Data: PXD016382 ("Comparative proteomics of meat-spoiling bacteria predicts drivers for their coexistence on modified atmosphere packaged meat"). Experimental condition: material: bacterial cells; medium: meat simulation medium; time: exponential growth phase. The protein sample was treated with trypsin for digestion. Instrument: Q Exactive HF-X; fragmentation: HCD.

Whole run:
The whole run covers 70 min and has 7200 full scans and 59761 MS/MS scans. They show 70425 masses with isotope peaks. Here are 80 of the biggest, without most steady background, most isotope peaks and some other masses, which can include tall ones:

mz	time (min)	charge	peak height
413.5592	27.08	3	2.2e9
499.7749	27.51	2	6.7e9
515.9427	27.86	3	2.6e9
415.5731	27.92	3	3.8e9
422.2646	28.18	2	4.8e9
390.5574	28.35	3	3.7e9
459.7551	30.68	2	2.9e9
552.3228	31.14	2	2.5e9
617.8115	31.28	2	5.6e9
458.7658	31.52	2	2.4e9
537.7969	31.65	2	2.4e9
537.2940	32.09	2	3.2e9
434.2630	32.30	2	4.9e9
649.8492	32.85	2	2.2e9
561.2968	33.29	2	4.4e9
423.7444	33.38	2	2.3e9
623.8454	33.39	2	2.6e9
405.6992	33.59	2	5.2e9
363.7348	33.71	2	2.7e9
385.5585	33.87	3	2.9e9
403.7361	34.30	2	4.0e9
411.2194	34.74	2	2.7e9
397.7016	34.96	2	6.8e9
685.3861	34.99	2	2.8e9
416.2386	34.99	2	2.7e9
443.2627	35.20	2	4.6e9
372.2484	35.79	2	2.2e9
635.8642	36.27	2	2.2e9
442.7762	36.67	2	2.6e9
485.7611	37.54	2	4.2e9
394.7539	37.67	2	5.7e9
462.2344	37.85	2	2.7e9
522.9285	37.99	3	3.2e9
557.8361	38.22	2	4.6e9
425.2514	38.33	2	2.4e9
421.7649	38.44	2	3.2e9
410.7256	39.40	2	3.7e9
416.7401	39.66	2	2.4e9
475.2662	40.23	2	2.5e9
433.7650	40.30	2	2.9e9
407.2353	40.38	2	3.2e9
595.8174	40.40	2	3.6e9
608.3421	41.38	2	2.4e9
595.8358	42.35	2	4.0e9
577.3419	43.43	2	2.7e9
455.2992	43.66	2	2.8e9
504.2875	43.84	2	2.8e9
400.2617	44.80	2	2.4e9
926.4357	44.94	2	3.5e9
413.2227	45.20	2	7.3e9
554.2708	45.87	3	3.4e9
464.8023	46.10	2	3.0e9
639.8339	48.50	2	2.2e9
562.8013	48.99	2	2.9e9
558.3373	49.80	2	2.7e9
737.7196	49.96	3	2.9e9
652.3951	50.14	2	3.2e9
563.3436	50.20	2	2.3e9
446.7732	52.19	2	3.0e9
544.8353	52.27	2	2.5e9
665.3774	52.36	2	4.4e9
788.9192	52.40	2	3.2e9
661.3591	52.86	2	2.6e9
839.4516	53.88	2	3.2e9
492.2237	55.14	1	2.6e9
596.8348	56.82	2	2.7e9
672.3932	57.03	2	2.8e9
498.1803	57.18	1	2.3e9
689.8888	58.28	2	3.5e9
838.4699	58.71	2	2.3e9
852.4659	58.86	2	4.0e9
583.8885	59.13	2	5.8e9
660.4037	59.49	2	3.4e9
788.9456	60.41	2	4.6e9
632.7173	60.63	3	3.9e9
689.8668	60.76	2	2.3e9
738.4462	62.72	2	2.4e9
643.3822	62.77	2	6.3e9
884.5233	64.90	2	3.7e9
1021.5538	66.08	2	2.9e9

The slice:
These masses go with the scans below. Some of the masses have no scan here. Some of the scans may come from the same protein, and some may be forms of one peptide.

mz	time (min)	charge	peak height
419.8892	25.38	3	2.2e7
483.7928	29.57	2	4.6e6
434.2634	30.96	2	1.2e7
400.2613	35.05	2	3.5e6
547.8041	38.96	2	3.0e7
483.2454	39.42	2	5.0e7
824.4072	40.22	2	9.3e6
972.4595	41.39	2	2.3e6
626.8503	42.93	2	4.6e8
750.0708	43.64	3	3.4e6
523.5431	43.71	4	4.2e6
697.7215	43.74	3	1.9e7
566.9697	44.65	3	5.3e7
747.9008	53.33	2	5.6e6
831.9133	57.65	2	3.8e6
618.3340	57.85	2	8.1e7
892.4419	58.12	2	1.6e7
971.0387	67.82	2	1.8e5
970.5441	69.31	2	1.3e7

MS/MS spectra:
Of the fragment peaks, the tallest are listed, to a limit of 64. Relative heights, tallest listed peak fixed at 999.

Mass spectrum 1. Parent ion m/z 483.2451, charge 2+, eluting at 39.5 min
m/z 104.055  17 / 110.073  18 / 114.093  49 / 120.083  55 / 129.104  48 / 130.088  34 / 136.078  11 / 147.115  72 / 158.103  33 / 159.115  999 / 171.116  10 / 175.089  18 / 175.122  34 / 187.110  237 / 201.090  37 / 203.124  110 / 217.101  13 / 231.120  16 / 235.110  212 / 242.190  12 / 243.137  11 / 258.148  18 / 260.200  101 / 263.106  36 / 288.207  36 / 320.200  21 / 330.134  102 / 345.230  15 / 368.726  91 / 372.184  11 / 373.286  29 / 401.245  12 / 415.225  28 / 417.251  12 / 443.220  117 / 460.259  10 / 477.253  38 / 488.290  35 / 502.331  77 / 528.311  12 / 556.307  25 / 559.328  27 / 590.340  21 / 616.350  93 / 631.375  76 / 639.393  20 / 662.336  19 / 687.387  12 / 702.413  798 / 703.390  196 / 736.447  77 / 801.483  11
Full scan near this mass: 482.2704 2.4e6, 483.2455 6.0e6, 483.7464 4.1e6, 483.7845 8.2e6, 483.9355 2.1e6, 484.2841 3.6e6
Top candidate: DFSGAAELR
Estimated confidence: fairly confident, 90%
Explained peaks: 120.083 is immonium F, 175.122 is y1+, 235.110 is a2+, 263.106 is b2+, 288.207 is y2+, 417.251 is y3+, 488.290 is y4+, 559.328 is y5+, 616.350 is y6+, 703.390 is y7+

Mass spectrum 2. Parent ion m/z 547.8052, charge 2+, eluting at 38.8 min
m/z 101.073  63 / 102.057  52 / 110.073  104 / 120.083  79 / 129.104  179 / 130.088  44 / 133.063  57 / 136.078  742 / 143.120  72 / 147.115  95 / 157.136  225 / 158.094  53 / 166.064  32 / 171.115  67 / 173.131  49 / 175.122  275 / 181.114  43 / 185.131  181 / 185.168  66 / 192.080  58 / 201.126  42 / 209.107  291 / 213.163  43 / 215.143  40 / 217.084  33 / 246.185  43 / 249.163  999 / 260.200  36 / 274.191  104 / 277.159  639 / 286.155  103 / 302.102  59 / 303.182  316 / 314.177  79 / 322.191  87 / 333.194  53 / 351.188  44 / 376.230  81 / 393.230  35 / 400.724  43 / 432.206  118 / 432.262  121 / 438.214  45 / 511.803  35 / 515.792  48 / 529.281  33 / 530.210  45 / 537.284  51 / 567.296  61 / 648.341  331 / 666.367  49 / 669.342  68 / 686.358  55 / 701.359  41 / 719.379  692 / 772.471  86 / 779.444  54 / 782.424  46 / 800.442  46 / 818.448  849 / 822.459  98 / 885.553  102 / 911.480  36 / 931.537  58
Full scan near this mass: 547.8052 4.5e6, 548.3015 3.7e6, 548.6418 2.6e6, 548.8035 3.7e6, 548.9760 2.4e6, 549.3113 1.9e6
Top candidate: YLVATDVASR
Estimated confidence: confident, 99%
Explained peaks: 136.078 is immonium Y, 143.120 is int VA-CO, 158.094 is y1-NH3+, 171.115 is int VA, 175.122 is y1+, 185.168 is int LV-CO, 213.163 is int LV, 217.084 is int TD, 249.163 is a2+, 277.159 is b2+, 333.194 is y3+, 351.188 is y7-H2O++, 376.230 is b3+, 400.724 is y8-H2O++, 432.262 is y4+, 529.281 is y5-H2O+, 648.341 is y6+, 719.379 is y7+, 800.442 is y8-H2O+, 818.448 is y8+, 931.537 is y9+
Apparently also in the isolation window: AHLALAQELK [z=2] - 147.115 is y1+, 209.107 is b2+, 260.200 is y2+, 322.191 is b3+, 393.230 is b4+, 772.471 is y7+, 885.553 is y8+

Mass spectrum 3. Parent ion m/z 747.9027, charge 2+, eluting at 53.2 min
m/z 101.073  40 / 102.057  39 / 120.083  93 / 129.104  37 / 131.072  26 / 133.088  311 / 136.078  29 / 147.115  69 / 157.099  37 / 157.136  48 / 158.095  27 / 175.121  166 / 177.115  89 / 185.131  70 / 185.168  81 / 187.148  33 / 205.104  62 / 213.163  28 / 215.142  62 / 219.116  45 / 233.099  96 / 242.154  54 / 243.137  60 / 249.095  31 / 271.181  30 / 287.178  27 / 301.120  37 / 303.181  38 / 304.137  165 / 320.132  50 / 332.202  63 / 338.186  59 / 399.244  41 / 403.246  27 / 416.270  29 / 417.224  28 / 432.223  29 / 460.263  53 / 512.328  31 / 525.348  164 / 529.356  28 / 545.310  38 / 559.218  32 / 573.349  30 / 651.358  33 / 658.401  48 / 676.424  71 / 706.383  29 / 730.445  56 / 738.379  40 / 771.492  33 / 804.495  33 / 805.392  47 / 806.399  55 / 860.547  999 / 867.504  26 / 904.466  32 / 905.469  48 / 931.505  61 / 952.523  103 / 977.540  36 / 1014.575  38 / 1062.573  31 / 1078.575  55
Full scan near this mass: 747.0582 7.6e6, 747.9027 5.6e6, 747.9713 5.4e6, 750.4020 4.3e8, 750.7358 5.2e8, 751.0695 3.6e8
Top candidate: TMALFSATM(+15.99)PPAIK
Estimated confidence: fairly confident, 90%
Explained peaks: 120.083 is immonium F, 129.104 is y1-H2O+, 147.115 is y1+, 205.104 is a2+, 233.099 is b2+, 304.137 is b3+, 417.224 is b4+, 525.348 is y5+, 867.504 is y9-CH4SO+, 931.505 is y9+, 1014.575 is y10-CH4SO+, 1078.575 is y10+

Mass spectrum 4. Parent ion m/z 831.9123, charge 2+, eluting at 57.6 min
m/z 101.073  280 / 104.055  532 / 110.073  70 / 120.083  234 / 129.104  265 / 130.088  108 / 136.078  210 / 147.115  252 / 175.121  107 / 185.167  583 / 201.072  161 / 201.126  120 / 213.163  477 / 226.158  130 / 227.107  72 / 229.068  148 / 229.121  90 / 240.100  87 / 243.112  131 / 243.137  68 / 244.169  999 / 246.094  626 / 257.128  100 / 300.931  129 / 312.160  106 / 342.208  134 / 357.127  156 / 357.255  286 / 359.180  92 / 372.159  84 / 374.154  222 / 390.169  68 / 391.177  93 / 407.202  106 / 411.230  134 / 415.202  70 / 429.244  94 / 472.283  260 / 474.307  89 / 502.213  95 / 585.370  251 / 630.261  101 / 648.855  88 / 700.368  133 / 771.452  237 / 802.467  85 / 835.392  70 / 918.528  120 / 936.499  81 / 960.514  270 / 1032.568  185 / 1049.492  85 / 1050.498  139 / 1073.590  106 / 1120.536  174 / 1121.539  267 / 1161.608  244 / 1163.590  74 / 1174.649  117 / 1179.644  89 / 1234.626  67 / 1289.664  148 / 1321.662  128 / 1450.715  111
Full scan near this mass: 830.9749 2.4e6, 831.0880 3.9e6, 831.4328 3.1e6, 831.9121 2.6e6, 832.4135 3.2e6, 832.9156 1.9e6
Top candidate: MNQQENFWLDLPK
Estimated confidence: confident, 99%
Explained peaks: 101.073 is immonium Q, 104.055 is immonium M, 120.083 is immonium F, 129.104 is y1-H2O+, 130.088 is y1-NH3+, 147.115 is y1+, 201.126 is int LD-CO, 226.158 is y2-H2O+, 229.068 is b2-NH3+, 229.121 is int LD, 243.112 is int NQ, 244.169 is y2+, 246.094 is b2+, 257.128 is int QQ, 342.208 is int LDL, 357.127 is b3-NH3+, 357.255 is y3+, 372.159 is int QEN, 374.154 is b3+, 415.202 is int WLD, 472.283 is y4+, 502.213 is b4+, 585.370 is y5+, 700.368 is y11-H2O++, 771.452 is y6+, 918.528 is y7+, 1032.568 is y8+, 1161.608 is y9+, 1289.664 is y10+

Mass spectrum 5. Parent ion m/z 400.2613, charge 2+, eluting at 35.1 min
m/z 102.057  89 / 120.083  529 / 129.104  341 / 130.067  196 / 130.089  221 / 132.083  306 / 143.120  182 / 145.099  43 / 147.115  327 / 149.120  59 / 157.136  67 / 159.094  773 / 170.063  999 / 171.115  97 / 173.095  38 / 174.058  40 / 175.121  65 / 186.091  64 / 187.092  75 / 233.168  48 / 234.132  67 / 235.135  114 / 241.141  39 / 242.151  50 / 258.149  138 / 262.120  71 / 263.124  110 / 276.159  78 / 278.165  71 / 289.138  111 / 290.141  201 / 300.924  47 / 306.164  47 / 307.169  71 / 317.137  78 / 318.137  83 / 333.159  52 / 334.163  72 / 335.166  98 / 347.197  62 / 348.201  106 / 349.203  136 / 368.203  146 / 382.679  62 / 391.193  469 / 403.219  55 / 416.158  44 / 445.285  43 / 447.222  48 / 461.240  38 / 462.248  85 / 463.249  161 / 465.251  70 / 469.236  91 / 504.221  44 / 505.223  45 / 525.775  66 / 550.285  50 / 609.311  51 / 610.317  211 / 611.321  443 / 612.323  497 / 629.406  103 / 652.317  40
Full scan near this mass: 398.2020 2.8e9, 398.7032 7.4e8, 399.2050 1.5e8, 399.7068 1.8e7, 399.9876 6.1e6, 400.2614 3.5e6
Top candidate: AVAIGIQK
Estimated confidence: fairly confident, 90%
Explained peaks: 129.104 is y1-H2O+, 130.089 is y1-NH3+, 143.120 is a2+, 147.115 is y1+, 171.115 is b2+, 242.151 is b3+, 258.149 is y2-NH3+, 445.285 is y4+, 629.406 is y6+

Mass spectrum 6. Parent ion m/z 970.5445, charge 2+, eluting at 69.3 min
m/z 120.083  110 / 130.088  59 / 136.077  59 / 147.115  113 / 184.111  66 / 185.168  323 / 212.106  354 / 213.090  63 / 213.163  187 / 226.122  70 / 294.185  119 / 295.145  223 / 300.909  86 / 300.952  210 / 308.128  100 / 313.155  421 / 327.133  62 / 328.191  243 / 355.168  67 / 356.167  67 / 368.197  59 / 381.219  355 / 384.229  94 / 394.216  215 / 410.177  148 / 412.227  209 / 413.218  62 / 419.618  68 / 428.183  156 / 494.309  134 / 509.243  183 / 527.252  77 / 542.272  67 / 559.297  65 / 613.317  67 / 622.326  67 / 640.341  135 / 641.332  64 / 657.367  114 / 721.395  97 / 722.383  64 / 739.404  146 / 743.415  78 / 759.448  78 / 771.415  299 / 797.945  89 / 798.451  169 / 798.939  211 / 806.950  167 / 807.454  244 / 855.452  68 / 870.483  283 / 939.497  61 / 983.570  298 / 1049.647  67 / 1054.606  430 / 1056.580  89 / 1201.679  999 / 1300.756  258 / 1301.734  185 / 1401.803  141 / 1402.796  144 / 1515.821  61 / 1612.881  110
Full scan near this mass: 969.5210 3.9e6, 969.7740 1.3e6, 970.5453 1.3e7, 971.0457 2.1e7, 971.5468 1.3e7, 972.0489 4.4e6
Top candidate: VLDPNTVFALVNYISFK
Estimated confidence: confident, 99%
Explained peaks: 120.083 is immonium F, 130.088 is y1-NH3+, 136.077 is immonium Y, 147.115 is y1+, 184.111 is int PN-CO, 185.168 is a2+, 212.106 is int PN, 213.090 is int DP, 213.163 is b2+, 294.185 is y2+, 295.145 is int PNT-H2O, 313.155 is int PNT, 327.133 is int DPN, 328.191 is b3+, 381.219 is y3+, 412.227 is int PNTV, 428.183 is int DPNT, 494.309 is y4+, 559.297 is int PNTVF, 622.326 is b6-H2O+, 640.341 is b6+, 657.367 is y5+, 721.395 is b7-H2O+, 722.383 is b7-NH3+, 739.404 is b7+, 771.415 is y6+, 797.945 is y14-H2O++, 798.451 is y14-H2O++ iso1, 806.950 is y14++, 807.454 is y14++ iso1, 855.452 is y15-H2O++, 870.483 is y7+, 939.497 is b9-H2O+, 983.570 is y8+, 1054.606 is y9+, 1201.679 is y10+, 1300.756 is y11+, 1401.803 is y12+, 1402.796 is y12+ iso1, 1612.881 is y14+

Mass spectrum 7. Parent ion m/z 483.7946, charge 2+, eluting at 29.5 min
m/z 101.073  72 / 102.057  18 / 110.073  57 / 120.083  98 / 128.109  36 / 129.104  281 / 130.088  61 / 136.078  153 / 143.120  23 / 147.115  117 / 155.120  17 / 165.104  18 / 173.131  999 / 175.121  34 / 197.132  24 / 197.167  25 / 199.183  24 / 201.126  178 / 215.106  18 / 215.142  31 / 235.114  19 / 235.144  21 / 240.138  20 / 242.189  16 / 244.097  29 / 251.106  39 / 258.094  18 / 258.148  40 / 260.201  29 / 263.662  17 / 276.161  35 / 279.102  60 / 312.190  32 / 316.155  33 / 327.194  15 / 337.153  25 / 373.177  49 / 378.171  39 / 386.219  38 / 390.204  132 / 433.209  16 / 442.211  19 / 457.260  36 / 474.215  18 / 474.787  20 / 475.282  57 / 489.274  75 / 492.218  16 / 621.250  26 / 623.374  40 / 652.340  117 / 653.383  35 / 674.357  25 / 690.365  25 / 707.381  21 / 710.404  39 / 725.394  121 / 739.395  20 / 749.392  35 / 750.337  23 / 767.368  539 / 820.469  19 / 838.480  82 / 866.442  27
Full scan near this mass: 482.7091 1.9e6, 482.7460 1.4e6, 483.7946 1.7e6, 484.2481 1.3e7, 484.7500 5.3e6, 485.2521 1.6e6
Top candidate: KLSQSYLK
Estimated confidence: fairly confident, 90%
Explained peaks: 101.073 is immonium Q, 129.104 is y1-H2O+, 130.088 is y1-NH3+, 136.078 is immonium Y, 147.115 is y1+, 242.189 is b2+, 260.201 is y2+, 474.787 is parent-H2O++, 475.282 is parent-NH3++, 707.381 is b6+, 725.394 is y6+, 820.469 is b7+, 838.480 is y7+
Apparently also in the isolation window: TVDYVNEK [z=2] - 201.126 is b2+, 276.161 is y2+, 316.155 is b3+, 390.204 is y3+, 489.274 is y4+, 652.340 is y5+, 767.368 is y6+, 866.442 is y7+

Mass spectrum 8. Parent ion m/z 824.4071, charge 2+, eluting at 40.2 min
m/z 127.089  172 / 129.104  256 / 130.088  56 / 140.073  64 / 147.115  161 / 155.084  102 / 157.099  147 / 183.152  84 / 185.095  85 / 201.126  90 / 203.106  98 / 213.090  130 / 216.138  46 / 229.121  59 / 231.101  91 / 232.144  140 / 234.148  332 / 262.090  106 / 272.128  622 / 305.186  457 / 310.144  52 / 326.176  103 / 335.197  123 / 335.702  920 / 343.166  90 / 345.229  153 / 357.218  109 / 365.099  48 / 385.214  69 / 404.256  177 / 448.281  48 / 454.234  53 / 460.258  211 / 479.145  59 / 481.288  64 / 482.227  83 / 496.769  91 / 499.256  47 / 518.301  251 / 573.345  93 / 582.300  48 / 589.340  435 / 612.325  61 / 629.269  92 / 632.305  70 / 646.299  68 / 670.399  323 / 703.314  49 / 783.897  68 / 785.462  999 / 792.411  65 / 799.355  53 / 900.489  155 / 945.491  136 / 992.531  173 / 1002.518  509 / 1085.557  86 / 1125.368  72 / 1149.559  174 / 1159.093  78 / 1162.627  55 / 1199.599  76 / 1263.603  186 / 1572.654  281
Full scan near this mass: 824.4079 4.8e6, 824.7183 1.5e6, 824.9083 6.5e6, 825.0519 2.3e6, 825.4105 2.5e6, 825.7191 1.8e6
Top candidate: GVDLNM(+15.99)GC(+57.02)PVANVASK
Estimated confidence: confident, 99%
Explained peaks: 129.104 is a2+, 130.088 is y1-NH3+, 147.115 is y1+, 157.099 is b2+, 201.126 is int DL-CO, 216.138 is y2-H2O+, 229.121 is int DL, 234.148 is y2+, 262.090 is int NM(+15.99), 272.128 is b3+, 305.186 is y3+, 343.166 is int DLN, 357.218 is a4+, 365.099 is int M(+15.99)GC(+57.02), 385.214 is b4+, 404.256 is y4+, 479.145 is int NM(+15.99)GC(+57.02), 481.288 is int PVANV, 482.227 is b5-NH3+, 499.256 is b5+, 518.301 is y5+, 582.300 is b6-CH4SO+, 589.340 is y6+, 629.269 is b6-NH3+, 632.305 is y12++, 646.299 is b6+, 670.399 is y7-H2O+, 703.314 is b7+, 785.462 is y8+, 792.411 is parent-CH4SO++, 799.355 is b8-CH4SO+, 945.491 is y9+, 1002.518 is y10+, 1085.557 is y11-CH4SO+, 1149.559 is y11+, 1199.599 is y12-CH4SO+, 1263.603 is y12+

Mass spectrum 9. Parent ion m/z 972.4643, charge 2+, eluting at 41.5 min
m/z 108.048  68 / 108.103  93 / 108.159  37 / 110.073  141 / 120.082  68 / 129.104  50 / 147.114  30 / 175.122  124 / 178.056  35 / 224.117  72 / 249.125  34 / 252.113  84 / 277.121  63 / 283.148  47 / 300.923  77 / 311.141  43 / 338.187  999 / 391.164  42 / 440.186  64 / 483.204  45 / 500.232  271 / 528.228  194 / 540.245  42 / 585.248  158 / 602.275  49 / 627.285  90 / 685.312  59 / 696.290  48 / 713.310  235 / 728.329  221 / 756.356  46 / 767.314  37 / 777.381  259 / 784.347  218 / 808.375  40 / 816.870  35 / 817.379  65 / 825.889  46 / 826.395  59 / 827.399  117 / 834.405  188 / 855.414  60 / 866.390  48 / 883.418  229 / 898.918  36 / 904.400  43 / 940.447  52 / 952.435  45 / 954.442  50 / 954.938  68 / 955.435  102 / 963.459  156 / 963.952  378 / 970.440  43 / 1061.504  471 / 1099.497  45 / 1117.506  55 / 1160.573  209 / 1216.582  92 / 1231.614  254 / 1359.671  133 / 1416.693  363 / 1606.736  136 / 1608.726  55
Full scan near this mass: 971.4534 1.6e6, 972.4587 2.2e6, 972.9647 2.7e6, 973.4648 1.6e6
Top candidate: FENHGQAVSFVTSSDYR
Estimated confidence: confident, 99%
Explained peaks: 110.073 is immonium H, 120.082 is immonium F, 175.122 is y1+, 224.117 is int NH-CO, 249.125 is a2+, 252.113 is int NH, 277.121 is b2+, 338.187 is y2+, 391.164 is b3+, 500.232 is a4+, 528.228 is b4+, 540.245 is y4+, 585.248 is b5+, 627.285 is y5+, 685.312 is a6+, 696.290 is b6-NH3+, 713.310 is b6+, 728.329 is y6+, 756.356 is a7+, 767.314 is b7-NH3+, 777.381 is y14++, 784.347 is b7+, 825.889 is y15-NH3++, 826.395 is y15-NH3++ iso1, 827.399 is y7+, 834.405 is y15++, 866.390 is b8-NH3+, 883.418 is b8+, 898.918 is y16++, 952.435 is b9-H2O+, 963.459 is parent-H2O++, 963.952 is parent-NH3++, 970.440 is b9+, 1061.504 is y9+, 1160.573 is y10+, 1216.582 is b11+, 1231.614 is y11+, 1359.671 is y12+, 1416.693 is y13+, 1606.736 is b15+

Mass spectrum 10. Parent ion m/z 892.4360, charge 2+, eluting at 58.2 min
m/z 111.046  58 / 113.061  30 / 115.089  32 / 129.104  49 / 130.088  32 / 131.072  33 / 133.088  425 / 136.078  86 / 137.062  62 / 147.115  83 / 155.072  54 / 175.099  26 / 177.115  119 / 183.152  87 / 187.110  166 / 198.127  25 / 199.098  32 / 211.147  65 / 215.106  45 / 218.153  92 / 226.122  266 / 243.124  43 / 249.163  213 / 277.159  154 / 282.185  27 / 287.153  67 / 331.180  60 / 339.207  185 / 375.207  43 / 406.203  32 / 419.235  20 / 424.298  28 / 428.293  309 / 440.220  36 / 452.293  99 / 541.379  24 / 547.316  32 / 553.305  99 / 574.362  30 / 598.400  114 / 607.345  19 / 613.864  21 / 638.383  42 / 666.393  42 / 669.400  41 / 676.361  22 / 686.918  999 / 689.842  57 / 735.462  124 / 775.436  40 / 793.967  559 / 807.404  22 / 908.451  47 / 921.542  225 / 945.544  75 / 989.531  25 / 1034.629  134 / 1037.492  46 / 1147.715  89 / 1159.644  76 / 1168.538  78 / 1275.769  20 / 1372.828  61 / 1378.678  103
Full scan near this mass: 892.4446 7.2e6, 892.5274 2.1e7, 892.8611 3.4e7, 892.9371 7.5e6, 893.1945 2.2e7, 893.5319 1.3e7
Top candidate: YLEPIMETMEGTIEK
Estimated confidence: fairly confident, 90%
Explained peaks: 129.104 is y1-H2O+, 130.088 is y1-NH3+, 136.078 is immonium Y, 147.115 is y1+, 249.163 is a2+, 277.159 is b2+, 406.203 is b3+, 547.316 is y5+, 676.361 is y6+, 689.842 is y12++, 807.404 is y7+, 908.451 is y8+, 1037.492 is y9+, 1168.538 is y10+, 1378.678 is y12+

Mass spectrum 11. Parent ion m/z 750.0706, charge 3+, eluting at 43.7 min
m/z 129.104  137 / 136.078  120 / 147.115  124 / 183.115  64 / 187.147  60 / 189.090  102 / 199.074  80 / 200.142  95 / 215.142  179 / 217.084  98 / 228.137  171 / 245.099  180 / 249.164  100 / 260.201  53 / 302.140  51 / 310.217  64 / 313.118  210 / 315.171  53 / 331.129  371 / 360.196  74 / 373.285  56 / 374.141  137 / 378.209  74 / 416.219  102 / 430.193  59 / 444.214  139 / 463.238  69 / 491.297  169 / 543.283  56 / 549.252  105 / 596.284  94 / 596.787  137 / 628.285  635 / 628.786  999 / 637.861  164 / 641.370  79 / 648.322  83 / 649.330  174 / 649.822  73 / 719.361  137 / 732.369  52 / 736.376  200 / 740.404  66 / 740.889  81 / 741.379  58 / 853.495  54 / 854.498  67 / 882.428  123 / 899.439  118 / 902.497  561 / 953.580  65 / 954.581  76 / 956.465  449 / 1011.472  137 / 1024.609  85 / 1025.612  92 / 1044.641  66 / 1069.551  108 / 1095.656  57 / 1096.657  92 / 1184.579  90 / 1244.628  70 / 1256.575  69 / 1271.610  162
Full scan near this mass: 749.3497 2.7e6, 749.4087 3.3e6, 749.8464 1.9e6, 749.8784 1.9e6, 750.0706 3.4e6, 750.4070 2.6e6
Top candidate: DTNIPLVLHGGSANPDEEIKK at M+1
Estimated confidence: fairly confident, 90%
Explained peaks: 129.104 is y1-H2O+, 147.115 is y1+, 189.090 is a2+, 199.074 is b2-H2O+, 217.084 is b2+, 310.217 is int PLV, 313.118 is b3-H2O+, 331.129 is b3+, 416.219 is a4+, 444.214 is b4+, 902.497 is y17++, 1244.628 is y12+

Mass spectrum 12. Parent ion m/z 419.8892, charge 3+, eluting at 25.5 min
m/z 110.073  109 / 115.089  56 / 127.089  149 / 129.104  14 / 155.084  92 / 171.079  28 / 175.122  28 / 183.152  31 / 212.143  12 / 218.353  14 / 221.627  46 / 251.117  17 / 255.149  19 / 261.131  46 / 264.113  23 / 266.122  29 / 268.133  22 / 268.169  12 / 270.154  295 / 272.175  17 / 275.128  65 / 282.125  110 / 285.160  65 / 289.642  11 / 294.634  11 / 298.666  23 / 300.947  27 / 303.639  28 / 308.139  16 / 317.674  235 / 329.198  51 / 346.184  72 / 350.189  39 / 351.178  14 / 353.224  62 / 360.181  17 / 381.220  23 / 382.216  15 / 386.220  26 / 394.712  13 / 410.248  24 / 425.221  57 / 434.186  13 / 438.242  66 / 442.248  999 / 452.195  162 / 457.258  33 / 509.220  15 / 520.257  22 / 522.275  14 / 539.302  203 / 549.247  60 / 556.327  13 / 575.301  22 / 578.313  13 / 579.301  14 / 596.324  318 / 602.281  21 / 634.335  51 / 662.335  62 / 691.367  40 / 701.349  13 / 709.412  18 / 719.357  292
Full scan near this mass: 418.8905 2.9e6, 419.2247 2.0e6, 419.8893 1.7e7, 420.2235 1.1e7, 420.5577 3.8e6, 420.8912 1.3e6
Top candidate: no peptide assigned

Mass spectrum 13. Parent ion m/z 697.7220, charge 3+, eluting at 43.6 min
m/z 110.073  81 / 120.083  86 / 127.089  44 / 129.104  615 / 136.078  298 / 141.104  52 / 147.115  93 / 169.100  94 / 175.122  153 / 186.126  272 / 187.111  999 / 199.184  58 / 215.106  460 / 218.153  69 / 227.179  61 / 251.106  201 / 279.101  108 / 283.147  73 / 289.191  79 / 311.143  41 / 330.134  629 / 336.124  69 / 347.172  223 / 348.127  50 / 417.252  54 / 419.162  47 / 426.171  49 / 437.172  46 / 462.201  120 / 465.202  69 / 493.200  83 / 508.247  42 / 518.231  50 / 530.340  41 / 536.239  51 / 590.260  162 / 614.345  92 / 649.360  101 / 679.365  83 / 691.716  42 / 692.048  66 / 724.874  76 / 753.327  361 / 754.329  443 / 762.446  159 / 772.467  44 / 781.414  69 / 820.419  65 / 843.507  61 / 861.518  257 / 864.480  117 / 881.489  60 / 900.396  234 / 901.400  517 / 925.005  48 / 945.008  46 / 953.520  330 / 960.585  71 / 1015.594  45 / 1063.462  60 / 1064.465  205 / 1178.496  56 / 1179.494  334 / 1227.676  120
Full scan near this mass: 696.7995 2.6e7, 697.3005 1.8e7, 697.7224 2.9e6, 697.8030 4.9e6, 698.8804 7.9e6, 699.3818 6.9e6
Top candidate: GKGSGLINHPDTAAEIIQAAK
Estimated confidence: confident, 99%
Explained peaks: 110.073 is immonium H, 129.104 is y1-H2O+, 147.115 is y1+, 169.100 is b2-NH3+, 186.126 is b2+, 218.153 is y2+, 289.191 is y3+, 417.252 is y4+, 530.340 is y5+, 614.345 is y12++, 691.716 is parent-H2O+++, 692.048 is parent-NH3+++, 724.874 is b15++, 772.467 is y7+, 781.414 is b16++, 843.507 is y8+, 864.480 is b9+, 881.489 is y17++, 925.005 is y18++, 945.008 is y19-NH3++, 953.520 is y19++, 1015.594 is y10+, 1227.676 is y12+
Apparently also in the isolation window: DVDYFYQDGDR [z=2] - 175.122 is y1+, 215.106 is b2+, 330.134 is b3+, 347.172 is y3+, 462.201 is y4+, 493.200 is b4+, 590.260 is y5+, 753.327 is y6+, 900.396 is y7+, 1063.462 is y8+, 1178.496 is y9+

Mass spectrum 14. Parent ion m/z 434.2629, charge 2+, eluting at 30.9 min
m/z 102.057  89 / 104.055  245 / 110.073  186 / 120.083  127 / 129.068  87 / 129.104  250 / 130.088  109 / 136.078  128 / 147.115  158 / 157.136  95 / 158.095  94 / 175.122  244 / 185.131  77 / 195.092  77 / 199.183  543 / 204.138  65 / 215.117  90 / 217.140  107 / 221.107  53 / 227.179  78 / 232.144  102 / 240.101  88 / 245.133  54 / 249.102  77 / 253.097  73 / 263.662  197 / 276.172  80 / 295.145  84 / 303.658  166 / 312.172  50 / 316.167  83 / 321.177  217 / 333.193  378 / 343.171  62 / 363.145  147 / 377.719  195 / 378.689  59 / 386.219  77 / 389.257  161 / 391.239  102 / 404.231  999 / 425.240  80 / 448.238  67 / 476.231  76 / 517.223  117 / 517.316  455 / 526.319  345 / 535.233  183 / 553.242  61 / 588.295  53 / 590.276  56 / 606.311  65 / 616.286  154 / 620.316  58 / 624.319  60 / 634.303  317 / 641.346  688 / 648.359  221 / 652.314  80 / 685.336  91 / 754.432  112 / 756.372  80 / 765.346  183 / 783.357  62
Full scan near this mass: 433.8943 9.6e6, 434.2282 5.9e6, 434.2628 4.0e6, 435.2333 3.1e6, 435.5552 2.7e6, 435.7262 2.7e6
Top candidate: LIDHLTR
Estimated confidence: confident, 99%
Explained peaks: 110.073 is immonium H, 158.095 is y1-NH3+, 175.122 is y1+, 199.183 is a2+, 227.179 is b2+, 263.662 is y4++, 276.172 is y2+, 312.172 is y5-H2O++, 321.177 is y5++, 377.719 is y6++, 389.257 is y3+, 526.319 is y4+, 624.319 is y5-NH3+, 641.346 is y5+, 754.432 is y6+

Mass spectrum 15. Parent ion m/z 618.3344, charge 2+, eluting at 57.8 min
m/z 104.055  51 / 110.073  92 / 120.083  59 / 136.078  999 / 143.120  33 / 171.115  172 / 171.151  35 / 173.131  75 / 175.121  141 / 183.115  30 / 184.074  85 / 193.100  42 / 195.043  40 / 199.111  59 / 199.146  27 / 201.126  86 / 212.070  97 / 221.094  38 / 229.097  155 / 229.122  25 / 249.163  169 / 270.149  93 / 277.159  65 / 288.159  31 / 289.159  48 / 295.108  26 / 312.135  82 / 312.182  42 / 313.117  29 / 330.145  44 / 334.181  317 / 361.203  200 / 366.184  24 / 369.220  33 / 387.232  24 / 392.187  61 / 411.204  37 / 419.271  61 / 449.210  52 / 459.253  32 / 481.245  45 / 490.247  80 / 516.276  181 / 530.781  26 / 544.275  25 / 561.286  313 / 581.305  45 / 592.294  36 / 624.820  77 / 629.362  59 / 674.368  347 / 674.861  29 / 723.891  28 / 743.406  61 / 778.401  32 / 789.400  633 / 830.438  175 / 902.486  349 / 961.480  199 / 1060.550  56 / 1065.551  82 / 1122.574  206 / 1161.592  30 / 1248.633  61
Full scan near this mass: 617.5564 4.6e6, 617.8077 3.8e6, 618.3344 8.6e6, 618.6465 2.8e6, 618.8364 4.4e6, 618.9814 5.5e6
Top candidate: LGYLDIAEWR
Estimated confidence: confident, 99%
Explained peaks: 136.078 is immonium Y, 143.120 is a2+, 171.115 is b2+, 175.121 is y1+, 193.100 is int GY-CO, 201.126 is int LD-CO, 221.094 is int GY, 229.122 is int LD, 249.163 is int YL-CO, 277.159 is int YL, 334.181 is b3+, 361.203 is y2+, 392.187 is int YLD, 449.210 is int GYLD, 490.247 is y3+, 561.286 is y4+, 674.368 is y5+, 789.400 is y6+, 902.486 is y7+, 1065.551 is y8+, 1122.574 is y9+

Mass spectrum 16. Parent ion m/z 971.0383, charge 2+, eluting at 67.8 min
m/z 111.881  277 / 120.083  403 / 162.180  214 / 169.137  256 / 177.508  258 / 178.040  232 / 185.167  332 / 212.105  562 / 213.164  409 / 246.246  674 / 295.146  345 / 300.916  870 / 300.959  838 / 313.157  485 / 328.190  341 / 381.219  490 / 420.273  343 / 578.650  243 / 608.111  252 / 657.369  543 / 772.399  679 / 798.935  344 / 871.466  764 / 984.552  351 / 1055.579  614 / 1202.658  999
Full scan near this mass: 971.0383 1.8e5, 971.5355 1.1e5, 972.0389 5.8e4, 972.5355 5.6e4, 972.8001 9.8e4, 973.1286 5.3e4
Compared with scan 6, this peptide measures about 0.99 Da heavier. Recurring here: that scan's b2+, b3+, y3+ and y5+. Moved by the same mass: that scan's y6+ to 772.399, y7+ to 871.466, y8+ to 984.552, y9+ to 1055.579, y10+ to 1202.658.
Top candidate: VLDPNTVFALVN(+0.98)YISFK
Estimated confidence: confident, 99%
Explained peaks: 120.083 is immonium F, 185.167 is a2+, 212.105 is int PN, 213.164 is b2+, 295.146 is int PNT-H2O, 313.157 is int PNT, 328.190 is b3+, 381.219 is y3+, 657.369 is y5+, 772.399 is y6+, 798.935 is y14-NH3++, 871.466 is y7+, 984.552 is y8+, 1055.579 is y9+, 1202.658 is y10+

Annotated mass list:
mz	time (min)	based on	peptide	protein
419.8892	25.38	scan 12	unknown	-
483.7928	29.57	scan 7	KLSQSYLK	deaD
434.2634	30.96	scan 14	LIDHLTR	deaD
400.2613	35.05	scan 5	AVAIGIQK	Ketose-bisphosphate aldolase (A0A1D2KES5)
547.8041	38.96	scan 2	YLVATDVASR	deaD
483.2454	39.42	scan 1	DFSGAAELR	dusC
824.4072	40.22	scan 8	GVDLNM(+15.99)GC(+57.02)PVANVASK	dusC
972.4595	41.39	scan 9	FENHGQAVSFVTSSDYR	deaD
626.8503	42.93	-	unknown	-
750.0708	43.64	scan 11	DTNIPLVLHGGSANPDEEIKK at M+1	Ketose-bisphosphate aldolase (A0A1D2KES5)
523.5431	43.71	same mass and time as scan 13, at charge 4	GKGSGLINHPDTAAEIIQAAK	dusC
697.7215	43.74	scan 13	GKGSGLINHPDTAAEIIQAAK	dusC
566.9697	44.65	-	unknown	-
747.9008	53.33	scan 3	TMALFSATM(+15.99)PPAIK	deaD
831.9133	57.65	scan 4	MNQQENFWLDLPK	dusC
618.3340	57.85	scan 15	LGYLDIAEWR	dusC
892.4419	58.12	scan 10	YLEPIMETMEGTIEK	deaD
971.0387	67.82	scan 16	VLDPNTVFALVN(+0.98)YISFK	SERPINA1 of Bos taurus, a contaminant
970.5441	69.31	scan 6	VLDPNTVFALVNYISFK	SERPINA1 of Bos taurus, a contaminant

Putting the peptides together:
- Scans 1, 4, 8, 13 and 15: 5 peptides of tRNA-dihydrouridine synthase (dusC, A0A1D2KS62). These scans cover residues 1-13, 100-136, 148-157 and 292-300 of its 325 residues.
- Scans 2, 3, 7, 9, 10 and 14: 6 peptides of RNA helicase (deaD, A0A1D2KMV1). These scans cover residues 133-139, 179-200, 295-304 and 336-367 of its 495 residues.
- Scans 5 and 11: 2 peptides of Ketose-bisphosphate aldolase (BTBSAS_50064, A0A1D2KES5). These scans cover residues 200-228 of its 299 residues.